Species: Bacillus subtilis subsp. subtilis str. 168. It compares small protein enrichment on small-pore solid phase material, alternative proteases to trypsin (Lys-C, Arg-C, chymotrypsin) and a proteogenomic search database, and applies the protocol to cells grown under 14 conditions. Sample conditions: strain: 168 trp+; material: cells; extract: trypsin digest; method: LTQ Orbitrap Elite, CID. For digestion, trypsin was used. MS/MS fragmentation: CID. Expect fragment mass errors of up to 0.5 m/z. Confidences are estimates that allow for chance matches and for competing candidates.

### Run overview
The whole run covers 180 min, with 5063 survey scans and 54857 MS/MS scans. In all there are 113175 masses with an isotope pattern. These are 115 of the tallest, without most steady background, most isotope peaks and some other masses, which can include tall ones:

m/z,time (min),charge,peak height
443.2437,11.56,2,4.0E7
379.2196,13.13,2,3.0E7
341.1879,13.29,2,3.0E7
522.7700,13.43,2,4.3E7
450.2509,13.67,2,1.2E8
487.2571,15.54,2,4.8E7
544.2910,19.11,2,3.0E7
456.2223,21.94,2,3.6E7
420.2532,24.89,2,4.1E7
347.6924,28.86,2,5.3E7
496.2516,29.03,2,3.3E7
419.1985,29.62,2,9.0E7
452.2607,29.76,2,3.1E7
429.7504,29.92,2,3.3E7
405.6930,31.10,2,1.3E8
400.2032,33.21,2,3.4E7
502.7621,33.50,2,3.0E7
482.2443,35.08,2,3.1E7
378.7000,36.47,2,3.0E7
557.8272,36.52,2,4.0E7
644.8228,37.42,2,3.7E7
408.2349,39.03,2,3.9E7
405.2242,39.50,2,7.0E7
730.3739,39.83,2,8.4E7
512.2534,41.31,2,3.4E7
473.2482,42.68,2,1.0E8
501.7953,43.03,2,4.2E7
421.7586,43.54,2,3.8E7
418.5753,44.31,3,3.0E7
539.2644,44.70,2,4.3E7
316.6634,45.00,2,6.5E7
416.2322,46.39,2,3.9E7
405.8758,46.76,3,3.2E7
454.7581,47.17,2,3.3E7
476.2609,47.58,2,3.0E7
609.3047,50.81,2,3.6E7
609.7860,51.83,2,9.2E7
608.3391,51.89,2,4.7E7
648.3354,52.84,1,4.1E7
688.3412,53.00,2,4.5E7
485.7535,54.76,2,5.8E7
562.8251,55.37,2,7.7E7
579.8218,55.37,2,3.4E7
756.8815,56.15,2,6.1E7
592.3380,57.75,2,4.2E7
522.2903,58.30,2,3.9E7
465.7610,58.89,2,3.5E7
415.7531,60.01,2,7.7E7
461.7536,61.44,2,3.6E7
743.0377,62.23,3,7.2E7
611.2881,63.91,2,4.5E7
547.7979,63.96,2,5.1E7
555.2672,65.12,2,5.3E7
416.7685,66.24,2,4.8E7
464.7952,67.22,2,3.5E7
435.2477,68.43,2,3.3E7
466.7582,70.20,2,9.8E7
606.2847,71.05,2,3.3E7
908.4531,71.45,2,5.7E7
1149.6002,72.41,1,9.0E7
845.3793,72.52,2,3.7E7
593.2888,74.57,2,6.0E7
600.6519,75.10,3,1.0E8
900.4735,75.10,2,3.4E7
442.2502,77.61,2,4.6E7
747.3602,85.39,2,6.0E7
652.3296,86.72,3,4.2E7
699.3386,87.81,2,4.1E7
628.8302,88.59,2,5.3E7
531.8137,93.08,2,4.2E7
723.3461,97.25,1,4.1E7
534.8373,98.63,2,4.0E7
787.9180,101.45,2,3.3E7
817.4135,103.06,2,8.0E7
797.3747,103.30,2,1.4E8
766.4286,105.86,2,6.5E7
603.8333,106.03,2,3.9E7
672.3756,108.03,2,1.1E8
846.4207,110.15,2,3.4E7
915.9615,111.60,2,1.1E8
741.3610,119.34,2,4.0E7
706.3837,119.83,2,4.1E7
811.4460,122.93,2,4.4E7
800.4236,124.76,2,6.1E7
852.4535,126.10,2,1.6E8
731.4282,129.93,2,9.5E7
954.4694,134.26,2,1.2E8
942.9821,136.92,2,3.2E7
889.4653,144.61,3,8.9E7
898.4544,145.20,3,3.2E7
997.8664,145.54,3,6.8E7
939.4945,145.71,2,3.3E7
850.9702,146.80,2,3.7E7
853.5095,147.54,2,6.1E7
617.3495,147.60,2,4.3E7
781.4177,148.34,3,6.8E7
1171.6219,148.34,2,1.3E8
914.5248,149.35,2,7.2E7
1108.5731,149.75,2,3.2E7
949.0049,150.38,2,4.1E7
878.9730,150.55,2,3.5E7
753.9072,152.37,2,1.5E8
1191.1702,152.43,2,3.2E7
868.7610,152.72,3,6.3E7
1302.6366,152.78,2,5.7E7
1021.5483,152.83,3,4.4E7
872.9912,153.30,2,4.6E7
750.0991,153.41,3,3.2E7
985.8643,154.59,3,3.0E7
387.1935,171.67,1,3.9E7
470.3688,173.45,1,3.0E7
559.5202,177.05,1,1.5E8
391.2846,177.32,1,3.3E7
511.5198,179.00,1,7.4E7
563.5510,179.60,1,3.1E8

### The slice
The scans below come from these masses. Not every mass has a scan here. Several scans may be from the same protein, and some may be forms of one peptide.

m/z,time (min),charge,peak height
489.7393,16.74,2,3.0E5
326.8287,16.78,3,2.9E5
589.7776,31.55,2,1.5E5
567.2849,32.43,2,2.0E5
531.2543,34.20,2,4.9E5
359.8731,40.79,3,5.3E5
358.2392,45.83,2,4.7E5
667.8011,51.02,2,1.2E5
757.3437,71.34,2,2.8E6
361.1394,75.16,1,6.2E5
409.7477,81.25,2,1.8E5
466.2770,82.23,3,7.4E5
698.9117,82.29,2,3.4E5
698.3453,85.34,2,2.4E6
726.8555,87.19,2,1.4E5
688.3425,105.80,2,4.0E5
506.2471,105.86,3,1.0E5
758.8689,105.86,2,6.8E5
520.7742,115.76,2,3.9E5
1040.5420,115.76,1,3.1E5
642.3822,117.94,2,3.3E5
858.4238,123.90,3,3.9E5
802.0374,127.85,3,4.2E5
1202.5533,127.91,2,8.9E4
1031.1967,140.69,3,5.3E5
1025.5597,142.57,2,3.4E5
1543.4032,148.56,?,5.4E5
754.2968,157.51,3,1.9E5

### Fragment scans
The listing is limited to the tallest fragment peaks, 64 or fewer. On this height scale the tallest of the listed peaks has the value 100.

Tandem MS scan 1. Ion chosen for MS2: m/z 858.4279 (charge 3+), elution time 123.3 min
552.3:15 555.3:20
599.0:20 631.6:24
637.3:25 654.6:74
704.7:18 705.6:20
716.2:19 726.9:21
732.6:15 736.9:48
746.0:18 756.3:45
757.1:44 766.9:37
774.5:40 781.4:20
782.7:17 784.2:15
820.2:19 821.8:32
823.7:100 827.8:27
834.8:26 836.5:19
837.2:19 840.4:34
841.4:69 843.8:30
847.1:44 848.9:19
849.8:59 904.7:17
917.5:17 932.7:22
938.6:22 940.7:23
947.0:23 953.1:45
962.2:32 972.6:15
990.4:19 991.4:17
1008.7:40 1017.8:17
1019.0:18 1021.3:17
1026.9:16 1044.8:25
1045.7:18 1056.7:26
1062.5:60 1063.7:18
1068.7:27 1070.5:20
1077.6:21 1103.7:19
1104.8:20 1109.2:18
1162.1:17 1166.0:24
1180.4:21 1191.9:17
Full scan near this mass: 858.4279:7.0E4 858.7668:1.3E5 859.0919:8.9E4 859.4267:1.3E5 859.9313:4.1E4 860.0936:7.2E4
What each peak is: -
ID: no confident match

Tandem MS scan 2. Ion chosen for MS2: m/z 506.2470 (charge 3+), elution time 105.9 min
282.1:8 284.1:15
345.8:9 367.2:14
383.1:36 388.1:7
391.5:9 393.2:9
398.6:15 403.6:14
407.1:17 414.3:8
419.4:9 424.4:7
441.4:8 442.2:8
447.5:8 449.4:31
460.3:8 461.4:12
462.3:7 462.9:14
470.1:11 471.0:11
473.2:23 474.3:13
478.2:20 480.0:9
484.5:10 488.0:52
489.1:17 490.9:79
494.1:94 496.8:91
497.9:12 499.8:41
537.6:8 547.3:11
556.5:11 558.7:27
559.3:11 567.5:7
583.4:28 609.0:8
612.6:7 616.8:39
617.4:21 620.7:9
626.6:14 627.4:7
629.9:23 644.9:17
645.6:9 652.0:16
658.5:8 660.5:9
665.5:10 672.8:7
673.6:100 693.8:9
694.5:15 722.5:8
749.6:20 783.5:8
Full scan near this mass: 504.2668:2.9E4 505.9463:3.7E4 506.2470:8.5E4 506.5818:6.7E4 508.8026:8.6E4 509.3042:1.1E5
What each peak is:
284.1  y(2) +QH
383.1  y(3) +V
583.4  y(5) +SL
499.8  y(9)++
556.5  y(10)++ +L
629.9  y(11)++ +F
694.5  y(12)++ +E
617.4  b(11)++
478.2  y(4)-H2O
388.1  b(3)-H2O
ID: EEFLSEAQSLVQH (0.99)
From: Putative monooxygenase YcnE (ycnE, P94425)

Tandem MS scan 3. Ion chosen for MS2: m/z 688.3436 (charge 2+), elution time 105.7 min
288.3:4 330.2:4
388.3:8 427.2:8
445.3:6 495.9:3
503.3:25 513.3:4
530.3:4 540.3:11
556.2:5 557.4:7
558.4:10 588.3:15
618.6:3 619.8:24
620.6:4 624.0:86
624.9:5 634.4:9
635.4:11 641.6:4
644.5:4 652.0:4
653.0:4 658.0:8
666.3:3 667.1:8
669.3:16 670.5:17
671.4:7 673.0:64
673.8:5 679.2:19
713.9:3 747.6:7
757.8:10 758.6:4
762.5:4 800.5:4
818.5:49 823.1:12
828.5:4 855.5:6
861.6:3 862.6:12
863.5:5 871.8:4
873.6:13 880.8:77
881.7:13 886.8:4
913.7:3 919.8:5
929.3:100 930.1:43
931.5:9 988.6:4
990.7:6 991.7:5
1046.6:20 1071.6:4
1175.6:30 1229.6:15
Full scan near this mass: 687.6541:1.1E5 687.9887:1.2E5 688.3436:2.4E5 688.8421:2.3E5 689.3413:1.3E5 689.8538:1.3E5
What each peak is: -
ID: no reliable match

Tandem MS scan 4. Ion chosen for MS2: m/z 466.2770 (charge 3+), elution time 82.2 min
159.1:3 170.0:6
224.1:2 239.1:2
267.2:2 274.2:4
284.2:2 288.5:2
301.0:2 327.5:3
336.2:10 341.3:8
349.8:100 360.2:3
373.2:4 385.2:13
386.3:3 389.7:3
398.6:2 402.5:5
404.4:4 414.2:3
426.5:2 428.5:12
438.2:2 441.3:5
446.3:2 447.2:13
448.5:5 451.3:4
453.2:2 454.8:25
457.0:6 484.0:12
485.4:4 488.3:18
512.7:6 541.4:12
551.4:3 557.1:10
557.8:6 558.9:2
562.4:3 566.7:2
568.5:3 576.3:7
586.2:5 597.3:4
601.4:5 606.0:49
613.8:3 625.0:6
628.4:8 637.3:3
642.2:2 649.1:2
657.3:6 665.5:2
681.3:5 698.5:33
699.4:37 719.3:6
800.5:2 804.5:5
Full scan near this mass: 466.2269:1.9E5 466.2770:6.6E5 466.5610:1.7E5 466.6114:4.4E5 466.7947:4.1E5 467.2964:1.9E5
What each peak is:
274.2  y(2) +VR
373.2  y(3) +V
488.3  y(4) +D
601.4  y(5) +L
698.5  y(6) +P
349.8  y(6)++
385.2  y(7)++ +A
428.5  y(8)++ +S
485.4  y(9)++ +L
541.4  b(5)
628.4  b(6) +S
699.4  b(7) +A
562.4  b(11)++
ID: GKELLSAPLDVVR (0.99)
From: Putative monooxygenase YcnE (ycnE, P94425)

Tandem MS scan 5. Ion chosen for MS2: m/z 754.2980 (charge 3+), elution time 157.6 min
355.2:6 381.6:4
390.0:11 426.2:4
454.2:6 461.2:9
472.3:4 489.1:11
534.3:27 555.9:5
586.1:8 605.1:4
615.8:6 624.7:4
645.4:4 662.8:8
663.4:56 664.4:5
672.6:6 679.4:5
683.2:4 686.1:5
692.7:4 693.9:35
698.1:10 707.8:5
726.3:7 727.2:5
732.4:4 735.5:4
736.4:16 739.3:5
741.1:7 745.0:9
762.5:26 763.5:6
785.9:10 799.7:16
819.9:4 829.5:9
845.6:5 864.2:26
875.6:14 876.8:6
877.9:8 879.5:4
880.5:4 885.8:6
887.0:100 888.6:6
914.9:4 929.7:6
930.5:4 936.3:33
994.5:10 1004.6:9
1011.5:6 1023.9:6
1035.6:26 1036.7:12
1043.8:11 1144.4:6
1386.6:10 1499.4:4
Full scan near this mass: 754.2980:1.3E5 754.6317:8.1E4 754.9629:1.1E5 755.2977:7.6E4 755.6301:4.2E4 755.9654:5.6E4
What each peak is: -
ID: no peptide assigned

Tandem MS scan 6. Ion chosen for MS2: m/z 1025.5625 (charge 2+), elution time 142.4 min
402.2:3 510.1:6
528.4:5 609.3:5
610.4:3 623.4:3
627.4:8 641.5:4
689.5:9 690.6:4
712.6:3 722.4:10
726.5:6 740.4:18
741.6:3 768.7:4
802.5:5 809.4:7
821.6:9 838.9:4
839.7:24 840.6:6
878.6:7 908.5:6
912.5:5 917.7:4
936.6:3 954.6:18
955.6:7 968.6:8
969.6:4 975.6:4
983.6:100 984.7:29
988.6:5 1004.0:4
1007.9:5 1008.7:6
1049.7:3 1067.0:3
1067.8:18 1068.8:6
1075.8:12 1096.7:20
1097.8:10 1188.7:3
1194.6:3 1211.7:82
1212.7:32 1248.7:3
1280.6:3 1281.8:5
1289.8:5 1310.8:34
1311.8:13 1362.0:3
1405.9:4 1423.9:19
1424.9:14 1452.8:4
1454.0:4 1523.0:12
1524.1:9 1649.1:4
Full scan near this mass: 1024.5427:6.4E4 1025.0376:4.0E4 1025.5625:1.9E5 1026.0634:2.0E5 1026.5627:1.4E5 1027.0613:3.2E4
What each peak is: -
ID: unassigned

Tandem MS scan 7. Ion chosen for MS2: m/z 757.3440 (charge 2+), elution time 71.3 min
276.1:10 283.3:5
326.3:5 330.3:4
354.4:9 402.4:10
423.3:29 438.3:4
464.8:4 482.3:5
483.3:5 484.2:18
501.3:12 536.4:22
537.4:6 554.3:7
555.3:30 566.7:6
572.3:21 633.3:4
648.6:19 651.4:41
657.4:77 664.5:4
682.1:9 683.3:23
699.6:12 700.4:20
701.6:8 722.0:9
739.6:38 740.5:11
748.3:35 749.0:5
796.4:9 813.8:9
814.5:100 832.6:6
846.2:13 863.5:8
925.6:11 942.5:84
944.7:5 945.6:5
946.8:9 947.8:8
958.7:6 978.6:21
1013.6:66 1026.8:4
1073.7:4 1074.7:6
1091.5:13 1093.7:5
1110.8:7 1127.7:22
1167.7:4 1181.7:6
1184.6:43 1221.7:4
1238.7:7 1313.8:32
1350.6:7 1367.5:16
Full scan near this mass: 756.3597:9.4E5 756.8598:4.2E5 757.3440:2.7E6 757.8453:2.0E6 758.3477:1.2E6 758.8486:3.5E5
What each peak is:
423.3  y(3) +FEK
536.4  y(4) +L
651.4  y(5) +D
814.5  y(6) +Y
942.5  y(7) +Q
1013.6  y(8) +A
1127.7  y(9) +N
1184.6  y(10) +G
1313.8  y(11) +E
657.4  y(11)++
722.0  y(12)++ +E
330.3  b(3) +AEE
501.3  b(5) +GN
572.3  b(6) +A
700.4  b(7) +Q
863.5  b(8) +Y
978.6  b(9) +D
1091.5  b(10) +L
1238.7  b(11) +F
1367.5  b(12) +E
796.4  y(6)-H2O
1167.7  y(10)-NH3
484.2  b(5)-NH3
554.3  b(6)-H2O
555.3  b(6)-NH3
683.3  b(7)-NH3
1073.7  b(10)-H2O
1221.7  b(11)-NH3
1350.6  b(12)-NH3
748.3  precursor-H2O++
537.4  y(4) 13C
701.6  b(7) 13C
ID: AEEGNAQYDLFEK (0.99)
From: Putative monooxygenase YcnE (ycnE, P94425)

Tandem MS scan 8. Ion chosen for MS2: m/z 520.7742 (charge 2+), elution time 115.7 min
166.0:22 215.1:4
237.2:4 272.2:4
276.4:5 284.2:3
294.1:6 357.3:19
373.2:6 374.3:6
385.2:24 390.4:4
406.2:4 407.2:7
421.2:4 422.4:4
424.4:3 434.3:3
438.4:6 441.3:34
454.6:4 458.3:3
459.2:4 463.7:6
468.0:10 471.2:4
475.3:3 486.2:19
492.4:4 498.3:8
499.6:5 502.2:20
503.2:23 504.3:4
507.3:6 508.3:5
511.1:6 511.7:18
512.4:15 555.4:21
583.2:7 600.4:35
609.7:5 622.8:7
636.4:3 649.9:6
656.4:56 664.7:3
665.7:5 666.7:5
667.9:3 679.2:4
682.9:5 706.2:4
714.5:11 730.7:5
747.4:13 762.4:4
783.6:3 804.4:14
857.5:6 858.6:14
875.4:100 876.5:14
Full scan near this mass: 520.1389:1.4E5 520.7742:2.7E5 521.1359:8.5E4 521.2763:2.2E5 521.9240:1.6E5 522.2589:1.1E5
What each peak is:
166.0  y(1) +F
237.2  y(2) +A
294.1  y(3) +G
441.3  y(4) +F
555.4  y(5) +N
656.4  y(6) +T
215.1  b(2) +IT
272.2  b(3) +G
385.2  b(4) +I
486.2  b(5) +T
600.4  b(6) +N
747.4  b(7) +F
804.4  b(8) +G
875.4  b(9) +A
857.5  b(9)-H2O
357.3  a(4)
458.3  a(5)
511.7  precursor-H2O++
876.5  b(9) 13C
ID: ITGITNFGAF (0.99)
From: Uncharacterized protein YabR (yabR, P37560)

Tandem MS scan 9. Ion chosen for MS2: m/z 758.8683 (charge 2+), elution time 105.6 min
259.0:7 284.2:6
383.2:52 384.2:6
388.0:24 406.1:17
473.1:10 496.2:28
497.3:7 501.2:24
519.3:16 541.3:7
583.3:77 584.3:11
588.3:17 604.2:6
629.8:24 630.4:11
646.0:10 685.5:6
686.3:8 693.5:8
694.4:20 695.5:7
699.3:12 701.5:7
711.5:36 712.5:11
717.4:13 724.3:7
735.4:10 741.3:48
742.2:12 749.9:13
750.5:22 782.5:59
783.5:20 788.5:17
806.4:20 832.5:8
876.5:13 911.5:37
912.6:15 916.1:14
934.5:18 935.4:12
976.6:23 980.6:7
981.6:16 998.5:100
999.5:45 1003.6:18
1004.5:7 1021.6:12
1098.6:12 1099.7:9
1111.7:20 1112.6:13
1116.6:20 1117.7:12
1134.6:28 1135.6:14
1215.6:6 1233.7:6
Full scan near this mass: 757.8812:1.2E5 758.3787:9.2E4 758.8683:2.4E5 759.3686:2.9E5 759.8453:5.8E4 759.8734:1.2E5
Same neutral mass as scan 2, at another charge and at about the same time. Recurring here: scan 2's y(2), y(3), y(5) and y(11)++.
What each peak is:
284.2  y(2) +QH
383.2  y(3) +V
583.3  y(5) +SL
711.5  y(6) +Q
782.5  y(7) +A
911.5  y(8) +E
998.5  y(9) +S
1111.7  y(10) +L
629.8  y(11)++ +F
406.1  b(3) +EEF
519.3  b(4) +L
735.4  b(6) +SE
806.4  b(7) +A
934.5  b(8) +Q
1021.6  b(9) +S
1134.6  b(10) +L
1233.7  b(11) +V
693.5  y(6)-H2O
980.6  y(9)-H2O
685.5  y(12)-H2O++
501.2  b(4)-H2O
588.3  b(5)-H2O
717.4  b(6)-H2O
788.5  b(7)-H2O
1003.6  b(9)-H2O
1116.6  b(10)-H2O
1215.6  b(11)-H2O
694.4  y(6)-NH3 or y(12)++
749.9  precursor-H2O++
384.2  y(3) 13C
584.3  y(5) 13C
712.5  y(6) 13C
783.5  y(7) 13C
912.6  y(8) 13C
935.4  b(8) 13C
999.5  y(9) 13C
1112.6  y(10) 13C
1117.7  b(10)-H2O 13C
1135.6  b(10) 13C
ID: EEFLSEAQSLVQH (0.99)
From: Putative monooxygenase YcnE (ycnE, P94425)

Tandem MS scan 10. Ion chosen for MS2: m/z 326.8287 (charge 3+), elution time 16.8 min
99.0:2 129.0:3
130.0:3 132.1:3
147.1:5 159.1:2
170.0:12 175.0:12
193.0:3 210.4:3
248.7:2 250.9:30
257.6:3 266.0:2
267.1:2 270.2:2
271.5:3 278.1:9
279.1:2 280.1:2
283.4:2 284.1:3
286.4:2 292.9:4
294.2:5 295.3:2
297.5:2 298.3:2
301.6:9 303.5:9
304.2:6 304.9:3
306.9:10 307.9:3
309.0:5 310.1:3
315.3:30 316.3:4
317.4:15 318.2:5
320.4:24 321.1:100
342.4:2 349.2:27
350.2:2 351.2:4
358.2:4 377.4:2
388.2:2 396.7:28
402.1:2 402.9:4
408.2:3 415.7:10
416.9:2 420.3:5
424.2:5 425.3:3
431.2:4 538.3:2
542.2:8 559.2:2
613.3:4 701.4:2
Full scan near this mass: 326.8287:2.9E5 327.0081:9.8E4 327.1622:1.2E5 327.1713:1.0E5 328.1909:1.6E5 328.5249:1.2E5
What each peak is:
147.1  y(1) +K
278.1  y(2) +M
349.2  y(3) +A
420.3  y(4) +A
396.7  y(7)++ +KDE
315.3  b(2) +WK
280.1  b(4)++ +DE
701.4  b(6) +AA
351.2  b(6)++
542.2  b(4)-NH3
306.9  b(5)-H2O++
321.1  precursor-H2O+++
350.2  y(3) 13C
ID: WKDEAAMK (0.99)
From: Putative monooxygenase YcnE (ycnE, P94425)

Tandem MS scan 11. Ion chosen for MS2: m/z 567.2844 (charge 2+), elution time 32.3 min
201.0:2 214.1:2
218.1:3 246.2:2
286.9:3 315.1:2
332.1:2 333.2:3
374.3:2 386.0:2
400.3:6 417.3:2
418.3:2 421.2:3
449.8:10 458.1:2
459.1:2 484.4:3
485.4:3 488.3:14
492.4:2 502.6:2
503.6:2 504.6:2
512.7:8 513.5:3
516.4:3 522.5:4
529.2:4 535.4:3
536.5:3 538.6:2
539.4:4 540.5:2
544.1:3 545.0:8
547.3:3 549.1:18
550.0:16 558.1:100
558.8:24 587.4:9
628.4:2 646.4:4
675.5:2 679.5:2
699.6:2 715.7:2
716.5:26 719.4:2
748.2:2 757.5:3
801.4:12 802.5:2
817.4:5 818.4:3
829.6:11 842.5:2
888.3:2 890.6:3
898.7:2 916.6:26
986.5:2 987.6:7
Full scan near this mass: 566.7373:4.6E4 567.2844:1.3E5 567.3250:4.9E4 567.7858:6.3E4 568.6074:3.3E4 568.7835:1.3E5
What each peak is:
246.2  y(2) +VK
374.3  y(3) +Q
488.3  y(4) +N
587.4  y(5) +V
716.5  y(6) +E
829.6  y(7) +I
916.6  y(8) +S
218.1  b(2) +GC[Carbamidomethyl]
547.3  b(5) +SIE
646.4  b(6) +V
987.6  b(9) +NQV
449.8  y(8)-H2O++
400.3  b(4)-H2O
529.2  b(5)-H2O
628.4  b(6)-H2O
558.1  precursor-H2O++
ID: GC[Carbamidomethyl]SIEVNQVK (0.99)
From: HTH-type transcriptional regulator LrpA (lrpA, P96652)

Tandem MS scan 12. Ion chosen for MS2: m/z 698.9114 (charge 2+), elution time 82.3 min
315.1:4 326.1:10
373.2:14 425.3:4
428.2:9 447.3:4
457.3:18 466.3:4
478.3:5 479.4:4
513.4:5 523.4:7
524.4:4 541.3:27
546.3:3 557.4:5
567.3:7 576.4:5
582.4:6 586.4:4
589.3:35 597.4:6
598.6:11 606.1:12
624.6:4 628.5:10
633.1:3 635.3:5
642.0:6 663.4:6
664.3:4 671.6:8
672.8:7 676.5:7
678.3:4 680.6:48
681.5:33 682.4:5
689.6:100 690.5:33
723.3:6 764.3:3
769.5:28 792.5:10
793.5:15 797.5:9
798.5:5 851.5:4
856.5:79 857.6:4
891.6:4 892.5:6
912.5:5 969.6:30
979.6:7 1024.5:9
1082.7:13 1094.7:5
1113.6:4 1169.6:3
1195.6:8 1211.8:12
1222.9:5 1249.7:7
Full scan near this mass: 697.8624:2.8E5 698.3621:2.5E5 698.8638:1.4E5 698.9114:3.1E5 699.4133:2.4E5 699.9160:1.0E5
Same neutral mass as scan 4, at another charge and at about the same time. Recurring here: scan 4's b(5), b(6) and y(3).
What each peak is:
373.2  y(3) +VVR
769.5  y(7)
856.5  y(8) +S
969.6  y(9) +L
1082.7  y(10) +L
1211.8  y(11) +E
428.2  b(4)
541.3  b(5) +L
628.5  b(6) +S
1024.5  b(10)
1222.9  b(12) +VV
523.4  b(5)-H2O
891.6  b(9)-H2O
892.5  b(9)-NH3
513.4  a(5)
689.6  precursor-H2O++
857.6  y(8) 13C
ID: GKELLSAPLDVVR (0.99)
From: Putative monooxygenase YcnE (ycnE, P94425)

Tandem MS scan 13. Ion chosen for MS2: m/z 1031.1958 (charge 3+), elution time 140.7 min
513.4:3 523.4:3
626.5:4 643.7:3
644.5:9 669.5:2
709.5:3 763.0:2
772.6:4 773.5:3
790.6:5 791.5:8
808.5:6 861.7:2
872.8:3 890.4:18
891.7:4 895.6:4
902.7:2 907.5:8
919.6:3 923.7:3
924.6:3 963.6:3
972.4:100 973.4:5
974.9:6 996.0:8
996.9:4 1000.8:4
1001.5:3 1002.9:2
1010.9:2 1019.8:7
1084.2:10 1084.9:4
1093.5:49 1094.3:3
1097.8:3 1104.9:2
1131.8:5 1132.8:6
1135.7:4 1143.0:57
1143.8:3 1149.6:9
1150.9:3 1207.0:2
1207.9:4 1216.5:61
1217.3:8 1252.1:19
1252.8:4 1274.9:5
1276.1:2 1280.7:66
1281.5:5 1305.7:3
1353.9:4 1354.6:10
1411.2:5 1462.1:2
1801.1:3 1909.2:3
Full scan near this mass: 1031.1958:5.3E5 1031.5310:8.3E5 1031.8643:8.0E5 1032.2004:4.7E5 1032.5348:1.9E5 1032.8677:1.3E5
What each peak is:
523.4  y(4)
709.5  y(6) +AD
772.6  y(14)++
923.7  y(18)++
972.4  y(19)++ +P
1093.5  y(21)++ +EL
1216.5  y(23)++ +FV
1252.1  y(24)++ +A
1353.9  y(26)++ +FG
907.5  b(9)
1149.6  b(11) +EL
1084.2  y(21)-H2O++
890.4  b(9)-NH3
791.5  b(8)-NH3 or y(7)-NH3
1143.0  y(22)++ or b(23)++
ID: GITNFGAFVELPGGSTGLVHISEVADNYVK (0.90)
From: Uncharacterized protein YabR (yabR, P37560)

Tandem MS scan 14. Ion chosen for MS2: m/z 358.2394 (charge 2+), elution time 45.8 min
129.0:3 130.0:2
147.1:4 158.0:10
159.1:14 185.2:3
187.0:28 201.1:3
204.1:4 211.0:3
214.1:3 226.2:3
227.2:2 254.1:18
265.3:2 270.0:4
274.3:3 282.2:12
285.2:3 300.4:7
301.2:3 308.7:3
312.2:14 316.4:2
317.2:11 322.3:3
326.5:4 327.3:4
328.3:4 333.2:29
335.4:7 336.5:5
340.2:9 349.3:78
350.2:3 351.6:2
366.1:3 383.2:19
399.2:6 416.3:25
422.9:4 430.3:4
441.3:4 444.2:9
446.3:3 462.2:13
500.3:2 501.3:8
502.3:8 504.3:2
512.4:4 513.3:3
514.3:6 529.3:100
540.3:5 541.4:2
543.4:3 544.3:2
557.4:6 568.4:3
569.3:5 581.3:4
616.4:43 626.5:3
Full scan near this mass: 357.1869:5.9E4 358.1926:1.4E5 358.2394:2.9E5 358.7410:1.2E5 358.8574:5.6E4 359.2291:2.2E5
What each peak is:
147.1  y(1) +K
204.1  y(2) +G
317.2  y(3) +I
416.3  y(4) +V
529.3  y(5) +I
616.4  y(6) +S
187.0  b(2) +VS
569.3  b(6)
282.2  b(3)-H2O
159.1  a(2)
349.3  precursor-H2O++
ID: VSIVIGK (0.99)
From: HTH-type transcriptional regulator LrpA (lrpA, P96652)

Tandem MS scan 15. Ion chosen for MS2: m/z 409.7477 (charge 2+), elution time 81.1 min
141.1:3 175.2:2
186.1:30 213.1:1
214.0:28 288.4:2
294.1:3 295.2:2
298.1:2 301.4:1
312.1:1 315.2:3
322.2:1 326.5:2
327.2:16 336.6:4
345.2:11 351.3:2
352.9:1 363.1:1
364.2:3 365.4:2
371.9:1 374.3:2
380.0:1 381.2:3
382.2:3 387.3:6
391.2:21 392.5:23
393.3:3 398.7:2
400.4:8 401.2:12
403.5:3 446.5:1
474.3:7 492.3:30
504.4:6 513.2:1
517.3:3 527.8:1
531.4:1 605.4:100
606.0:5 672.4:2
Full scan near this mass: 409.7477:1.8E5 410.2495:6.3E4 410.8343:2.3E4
What each peak is:
345.2  y(3) +GLR
492.3  y(4) +F
605.4  y(5) +L
214.0  b(2) +[Carbamidomethyl]-GV
327.2  b(3) +L
186.1  a(2)
ID: [Carbamidomethyl]-GVLFGLR (0.70)
From: D-alanine aminotransferase (dat, O07597), if the peptide is right

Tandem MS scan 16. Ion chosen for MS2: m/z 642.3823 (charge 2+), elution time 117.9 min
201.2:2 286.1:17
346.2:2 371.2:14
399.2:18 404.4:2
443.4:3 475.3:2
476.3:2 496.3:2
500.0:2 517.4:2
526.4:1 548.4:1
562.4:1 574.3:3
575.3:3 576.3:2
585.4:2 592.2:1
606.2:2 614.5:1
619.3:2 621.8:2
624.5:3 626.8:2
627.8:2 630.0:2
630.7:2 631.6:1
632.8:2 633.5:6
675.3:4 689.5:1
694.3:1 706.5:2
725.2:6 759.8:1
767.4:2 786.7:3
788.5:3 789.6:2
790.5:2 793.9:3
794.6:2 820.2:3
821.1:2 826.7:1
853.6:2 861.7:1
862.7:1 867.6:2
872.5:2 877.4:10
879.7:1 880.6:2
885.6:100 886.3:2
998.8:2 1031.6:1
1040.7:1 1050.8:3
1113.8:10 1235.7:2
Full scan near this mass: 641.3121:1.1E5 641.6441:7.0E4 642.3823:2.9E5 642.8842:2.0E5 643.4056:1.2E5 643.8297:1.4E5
What each peak is:
404.4  y(4)
788.5  y(8)
885.6  y(9) +P
443.4  y(9)++
998.8  y(10) +I
1113.8  y(11) +D
286.1  b(3) +AVD
399.2  b(4) +I
880.6  b(9)
1050.8  b(11) +GL
371.2  a(4)
633.5  precursor-H2O++
789.6  y(8) 13C
ID: AVDIPGTILGLSK (0.99)
From: Organic hydroperoxide resistance transcriptional regulator (ohrR, O34777)

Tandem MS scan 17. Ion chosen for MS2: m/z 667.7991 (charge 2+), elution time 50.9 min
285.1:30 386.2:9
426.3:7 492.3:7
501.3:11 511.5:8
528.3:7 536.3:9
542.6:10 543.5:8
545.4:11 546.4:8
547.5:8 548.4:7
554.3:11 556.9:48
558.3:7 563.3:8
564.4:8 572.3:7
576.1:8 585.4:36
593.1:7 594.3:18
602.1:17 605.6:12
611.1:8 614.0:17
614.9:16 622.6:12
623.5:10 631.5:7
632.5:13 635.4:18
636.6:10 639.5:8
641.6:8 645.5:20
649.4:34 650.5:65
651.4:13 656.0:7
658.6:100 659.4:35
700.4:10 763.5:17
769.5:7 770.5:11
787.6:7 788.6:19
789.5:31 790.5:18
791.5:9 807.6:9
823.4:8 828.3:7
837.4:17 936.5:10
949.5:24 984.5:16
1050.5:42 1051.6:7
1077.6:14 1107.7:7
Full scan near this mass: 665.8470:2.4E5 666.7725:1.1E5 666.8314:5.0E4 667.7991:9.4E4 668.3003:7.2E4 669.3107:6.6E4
What each peak is:
635.4  y(5)
807.6  y(7) +TA
936.5  y(8) +E
1050.5  y(9) +N
594.3  y(10)++ +H
285.1  b(2) +FH
528.3  b(4) +NE
700.4  b(6) +TA
837.4  b(7) +H
984.5  b(8) +F
556.9  b(9)++ +Q
585.4  b(10)++ or y(10)-H2O++
658.6  precursor-H2O++
1051.6  y(9) 13C
ID: FHNETAHFQGF (0.99)
From: Putative monooxygenase YcnE (ycnE, P94425)

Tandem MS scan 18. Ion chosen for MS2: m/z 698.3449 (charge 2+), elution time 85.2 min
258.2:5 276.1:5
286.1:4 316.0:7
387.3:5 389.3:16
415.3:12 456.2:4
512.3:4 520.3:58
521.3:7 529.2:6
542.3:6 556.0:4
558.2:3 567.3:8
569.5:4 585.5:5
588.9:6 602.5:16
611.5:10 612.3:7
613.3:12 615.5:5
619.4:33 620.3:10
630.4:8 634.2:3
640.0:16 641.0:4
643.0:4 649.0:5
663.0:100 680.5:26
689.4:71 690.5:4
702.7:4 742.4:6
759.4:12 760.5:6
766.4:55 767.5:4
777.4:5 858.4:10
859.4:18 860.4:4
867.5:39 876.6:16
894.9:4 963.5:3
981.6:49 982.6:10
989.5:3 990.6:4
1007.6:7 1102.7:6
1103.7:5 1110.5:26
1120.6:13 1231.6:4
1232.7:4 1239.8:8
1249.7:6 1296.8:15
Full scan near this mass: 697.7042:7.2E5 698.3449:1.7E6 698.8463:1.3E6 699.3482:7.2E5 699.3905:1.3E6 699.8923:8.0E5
What each peak is:
276.1  y(2) +EK
389.3  y(3) +L
520.3  y(4) +M
619.4  y(5) +V
766.4  y(6) +F
867.5  y(7) +T
981.6  y(8) +N
1110.5  y(9) +E
1239.8  y(10) +E
1296.8  y(11) +G
649.0  y(11)++
286.1  b(3) +VGE
415.3  b(4) +E
529.2  b(5) +N
630.4  b(6) +T
777.4  b(7) +F
876.6  b(8) +V
1007.6  b(9) +M
1120.6  b(10) +L
1249.7  b(11) +E
963.5  y(8)-H2O
611.5  y(10)-H2O++
640.0  y(11)-H2O++
512.3  b(5)-NH3
613.3  b(6)-NH3
759.4  b(7)-H2O
858.4  b(8)-H2O
859.4  b(8)-NH3
989.5  b(9)-H2O
990.6  b(9)-NH3
1102.7  b(10)-H2O
1231.6  b(11)-H2O
1232.7  b(11)-NH3
387.3  a(4)
689.4  precursor-H2O++
521.3  y(4) 13C
620.3  y(5) 13C
767.5  y(6) 13C
860.4  b(8)-NH3 13C
982.6  y(8) 13C
ID: VGEENTFVMLEK (0.99)
From: Putative monooxygenase YcnE (ycnE, P94425)

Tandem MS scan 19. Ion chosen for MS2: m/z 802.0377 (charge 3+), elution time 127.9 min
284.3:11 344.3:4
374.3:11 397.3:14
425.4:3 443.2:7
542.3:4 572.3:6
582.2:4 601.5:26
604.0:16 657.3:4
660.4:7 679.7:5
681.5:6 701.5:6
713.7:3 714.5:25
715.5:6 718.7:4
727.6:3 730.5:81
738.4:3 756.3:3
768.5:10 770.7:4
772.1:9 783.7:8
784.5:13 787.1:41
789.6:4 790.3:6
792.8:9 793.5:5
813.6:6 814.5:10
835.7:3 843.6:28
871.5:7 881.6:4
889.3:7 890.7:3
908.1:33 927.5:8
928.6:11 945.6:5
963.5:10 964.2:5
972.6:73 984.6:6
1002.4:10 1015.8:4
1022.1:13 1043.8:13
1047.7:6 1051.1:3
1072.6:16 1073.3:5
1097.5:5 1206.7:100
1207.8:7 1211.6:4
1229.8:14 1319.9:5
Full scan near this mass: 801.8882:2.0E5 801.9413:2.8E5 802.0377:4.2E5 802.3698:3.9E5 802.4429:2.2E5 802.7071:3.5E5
What each peak is:
784.5  y(6)
730.5  y(13)++
787.1  y(14)++ +L
843.6  y(15)++ +L
908.1  y(16)++ +E
972.6  y(17)++ +E
1022.1  y(18)++ +V
1072.6  y(19)++ +T
945.6  b(8)
1051.1  b(19)++
963.5  y(17)-H2O++
443.2  b(4)-H2O
572.3  b(5)-H2O
814.5  b(7)-H2O
927.5  b(8)-H2O
ID: EMTVEELLPGAFSSEDLHDER (0.99)
From: Cytidine deaminase (cdd, P19079)

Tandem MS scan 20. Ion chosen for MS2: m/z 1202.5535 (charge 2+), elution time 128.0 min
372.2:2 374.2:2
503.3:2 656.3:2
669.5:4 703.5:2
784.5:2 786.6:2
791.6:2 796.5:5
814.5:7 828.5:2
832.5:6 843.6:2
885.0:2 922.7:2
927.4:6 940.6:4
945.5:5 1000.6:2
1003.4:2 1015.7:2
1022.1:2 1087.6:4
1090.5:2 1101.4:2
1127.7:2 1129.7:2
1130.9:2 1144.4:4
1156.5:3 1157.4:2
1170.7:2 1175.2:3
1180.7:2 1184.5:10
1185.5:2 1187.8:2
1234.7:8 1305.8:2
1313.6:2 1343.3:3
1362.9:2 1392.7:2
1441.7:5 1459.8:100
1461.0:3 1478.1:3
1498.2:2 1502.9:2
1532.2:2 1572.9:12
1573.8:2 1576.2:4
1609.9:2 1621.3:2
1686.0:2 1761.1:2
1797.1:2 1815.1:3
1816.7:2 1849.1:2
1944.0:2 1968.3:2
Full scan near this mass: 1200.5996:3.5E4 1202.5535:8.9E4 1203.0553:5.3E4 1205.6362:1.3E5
What each peak is:
669.5  y(5)
1000.6  y(8) +SED
1087.6  y(9) +S
1234.7  y(10) +F
1459.8  y(13) +PGA
1572.9  y(14) +L
1686.0  y(15) +L
843.6  y(15)++
1815.1  y(16) +E
832.5  b(7)
945.5  b(8) +L
1170.7  b(11) +PGA
1849.1  b(17)
1441.7  y(13)-H2O
1797.1  y(16)-H2O
814.5  b(7)-H2O
1461.0  y(13) 13C
1573.8  y(14) 13C
ID: EMTVEELLPGAFSSEDLHDER (0.99)
From: Cytidine deaminase (cdd, P19079)

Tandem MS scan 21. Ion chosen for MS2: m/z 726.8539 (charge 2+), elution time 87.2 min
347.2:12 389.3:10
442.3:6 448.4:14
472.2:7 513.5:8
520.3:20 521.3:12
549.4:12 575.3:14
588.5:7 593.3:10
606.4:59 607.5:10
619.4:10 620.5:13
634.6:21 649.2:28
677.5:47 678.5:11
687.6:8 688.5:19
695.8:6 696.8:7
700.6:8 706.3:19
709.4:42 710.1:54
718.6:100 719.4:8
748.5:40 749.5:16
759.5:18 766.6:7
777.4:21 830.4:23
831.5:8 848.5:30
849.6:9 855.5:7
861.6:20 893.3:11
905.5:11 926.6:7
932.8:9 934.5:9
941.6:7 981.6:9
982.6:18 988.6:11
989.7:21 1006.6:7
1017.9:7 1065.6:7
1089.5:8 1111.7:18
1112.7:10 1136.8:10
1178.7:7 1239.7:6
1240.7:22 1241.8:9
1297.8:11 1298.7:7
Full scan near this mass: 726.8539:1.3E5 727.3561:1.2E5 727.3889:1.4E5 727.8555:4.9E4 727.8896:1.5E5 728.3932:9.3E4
What each peak is:
389.3  y(3) +LEK
520.3  y(4) +M
619.4  y(5) +V
981.6  y(8) +NTF
1239.7  y(10) +EE
620.5  y(10)++
472.2  b(4)
ID: [Carbamidomethyl]-VGEENTFVMLEK (0.40)
From: Putative monooxygenase YcnE (ycnE, P94425), if the peptide is right

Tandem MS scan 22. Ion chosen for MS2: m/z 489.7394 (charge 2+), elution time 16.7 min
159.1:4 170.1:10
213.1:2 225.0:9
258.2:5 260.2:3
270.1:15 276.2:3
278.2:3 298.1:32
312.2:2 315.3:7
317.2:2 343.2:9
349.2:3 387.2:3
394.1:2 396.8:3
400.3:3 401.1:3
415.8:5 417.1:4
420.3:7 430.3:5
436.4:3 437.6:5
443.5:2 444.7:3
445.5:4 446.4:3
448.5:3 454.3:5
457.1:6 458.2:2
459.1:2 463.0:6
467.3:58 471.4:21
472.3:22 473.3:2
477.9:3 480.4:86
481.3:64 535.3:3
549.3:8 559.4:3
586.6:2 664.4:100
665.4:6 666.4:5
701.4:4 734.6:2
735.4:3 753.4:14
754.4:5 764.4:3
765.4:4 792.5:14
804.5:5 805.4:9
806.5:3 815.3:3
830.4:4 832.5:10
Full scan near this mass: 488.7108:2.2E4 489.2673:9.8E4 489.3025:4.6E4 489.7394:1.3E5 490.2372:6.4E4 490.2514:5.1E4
Same neutral mass as scan 10, at another charge and at about the same time. Shared peaks include that scan's b(2), b(6), y(2), y(3) and y(4).
What each peak is:
278.2  y(2) +MK
349.2  y(3) +A
420.3  y(4) +A
549.3  y(5) +E
664.4  y(6) +D
792.5  y(7) +K
315.3  b(2) +WK
430.3  b(3) +D
559.4  b(4) +E
701.4  b(6) +AA
832.5  b(7) +M
260.2  y(2)-H2O
298.1  b(2)-NH3
815.3  b(7)-NH3
480.4  precursor-H2O++
665.4  y(6) 13C
ID: WKDEAAMK (0.99)
From: Putative monooxygenase YcnE (ycnE, P94425)

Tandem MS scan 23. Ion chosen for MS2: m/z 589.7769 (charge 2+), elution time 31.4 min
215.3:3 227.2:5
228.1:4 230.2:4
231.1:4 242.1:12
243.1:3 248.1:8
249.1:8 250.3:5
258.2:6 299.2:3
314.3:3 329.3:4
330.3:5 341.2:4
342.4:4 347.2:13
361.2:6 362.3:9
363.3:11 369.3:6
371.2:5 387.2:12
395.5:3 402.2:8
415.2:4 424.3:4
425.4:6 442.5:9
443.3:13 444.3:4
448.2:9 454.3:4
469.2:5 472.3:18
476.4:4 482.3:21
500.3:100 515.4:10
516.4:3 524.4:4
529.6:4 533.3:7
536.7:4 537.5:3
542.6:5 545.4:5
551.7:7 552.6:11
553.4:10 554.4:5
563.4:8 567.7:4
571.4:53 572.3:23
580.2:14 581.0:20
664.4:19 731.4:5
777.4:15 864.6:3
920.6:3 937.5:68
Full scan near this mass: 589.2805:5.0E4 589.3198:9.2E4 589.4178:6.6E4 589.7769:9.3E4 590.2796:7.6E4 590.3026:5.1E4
What each peak is:
361.2  y(3) +GER
448.2  y(4) +S
563.4  y(5) +D
664.4  y(6) +T
777.4  y(7) +L
937.5  y(8) +C[Carbamidomethyl]
533.3  y(9)++ +Q
242.1  b(2) +LQ
402.2  b(3) +C[Carbamidomethyl]
515.4  b(4) +L
731.4  b(6) +TD
581.0  precursor-H2O++
516.4  b(4) 13C
ID: LQC[Carbamidomethyl]LTDSGER (0.99)
From: Uncharacterized protein YxiK (yxiK, P42302)

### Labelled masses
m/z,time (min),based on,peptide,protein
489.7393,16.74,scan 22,WKDEAAMK,ycnE
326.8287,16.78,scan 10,WKDEAAMK,ycnE
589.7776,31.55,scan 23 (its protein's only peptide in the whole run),LQC[Carbamidomethyl]LTDSGER,yxiK (rests on one peptide)
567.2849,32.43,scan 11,GC[Carbamidomethyl]SIEVNQVK,lrpA
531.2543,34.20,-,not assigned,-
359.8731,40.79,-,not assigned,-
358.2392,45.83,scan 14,VSIVIGK,lrpA
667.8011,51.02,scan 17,FHNETAHFQGF,ycnE
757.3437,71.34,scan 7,AEEGNAQYDLFEK,ycnE
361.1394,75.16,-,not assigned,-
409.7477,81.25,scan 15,[Carbamidomethyl]-GVLFGLR (uncertain),"dat, if the peptide is right"
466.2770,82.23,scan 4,GKELLSAPLDVVR,ycnE
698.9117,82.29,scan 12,GKELLSAPLDVVR,ycnE
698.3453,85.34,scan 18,VGEENTFVMLEK,ycnE
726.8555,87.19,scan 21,[Carbamidomethyl]-VGEENTFVMLEK (only a guess),"ycnE, if the peptide is right"
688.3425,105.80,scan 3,not assigned,-
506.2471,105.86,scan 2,EEFLSEAQSLVQH,ycnE
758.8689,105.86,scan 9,EEFLSEAQSLVQH,ycnE
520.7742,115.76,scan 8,ITGITNFGAF,yabR
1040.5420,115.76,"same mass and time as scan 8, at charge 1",ITGITNFGAF,yabR
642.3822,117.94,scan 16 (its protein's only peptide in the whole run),AVDIPGTILGLSK,ohrR (rests on one peptide)
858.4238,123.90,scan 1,not assigned,-
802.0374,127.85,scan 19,EMTVEELLPGAFSSEDLHDER,cdd
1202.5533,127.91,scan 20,EMTVEELLPGAFSSEDLHDER,cdd
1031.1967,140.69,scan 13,GITNFGAFVELPGGSTGLVHISEVADNYVK,yabR
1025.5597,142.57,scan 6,not assigned,-
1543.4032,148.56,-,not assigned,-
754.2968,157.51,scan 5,not assigned,-

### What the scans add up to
- Scans 2, 4, 7, 9, 10, 12, 17, 18 and 22: 6 peptides of Putative monooxygenase YcnE (ycnE, P94425). These scans cover residues 16-28, 31-74 and 78-90 of its 95 residues. Scan 21 may belong here too.
- Scans 8 and 13: 2 peptides of Uncharacterized protein YabR (yabR, P37560). These scans cover residues 13-44 of its 128 residues.
- Scans 11 and 14: 2 peptides of HTH-type transcriptional regulator LrpA (lrpA, P96652). These scans cover residues 50-59 and 130-136 of its 136 residues.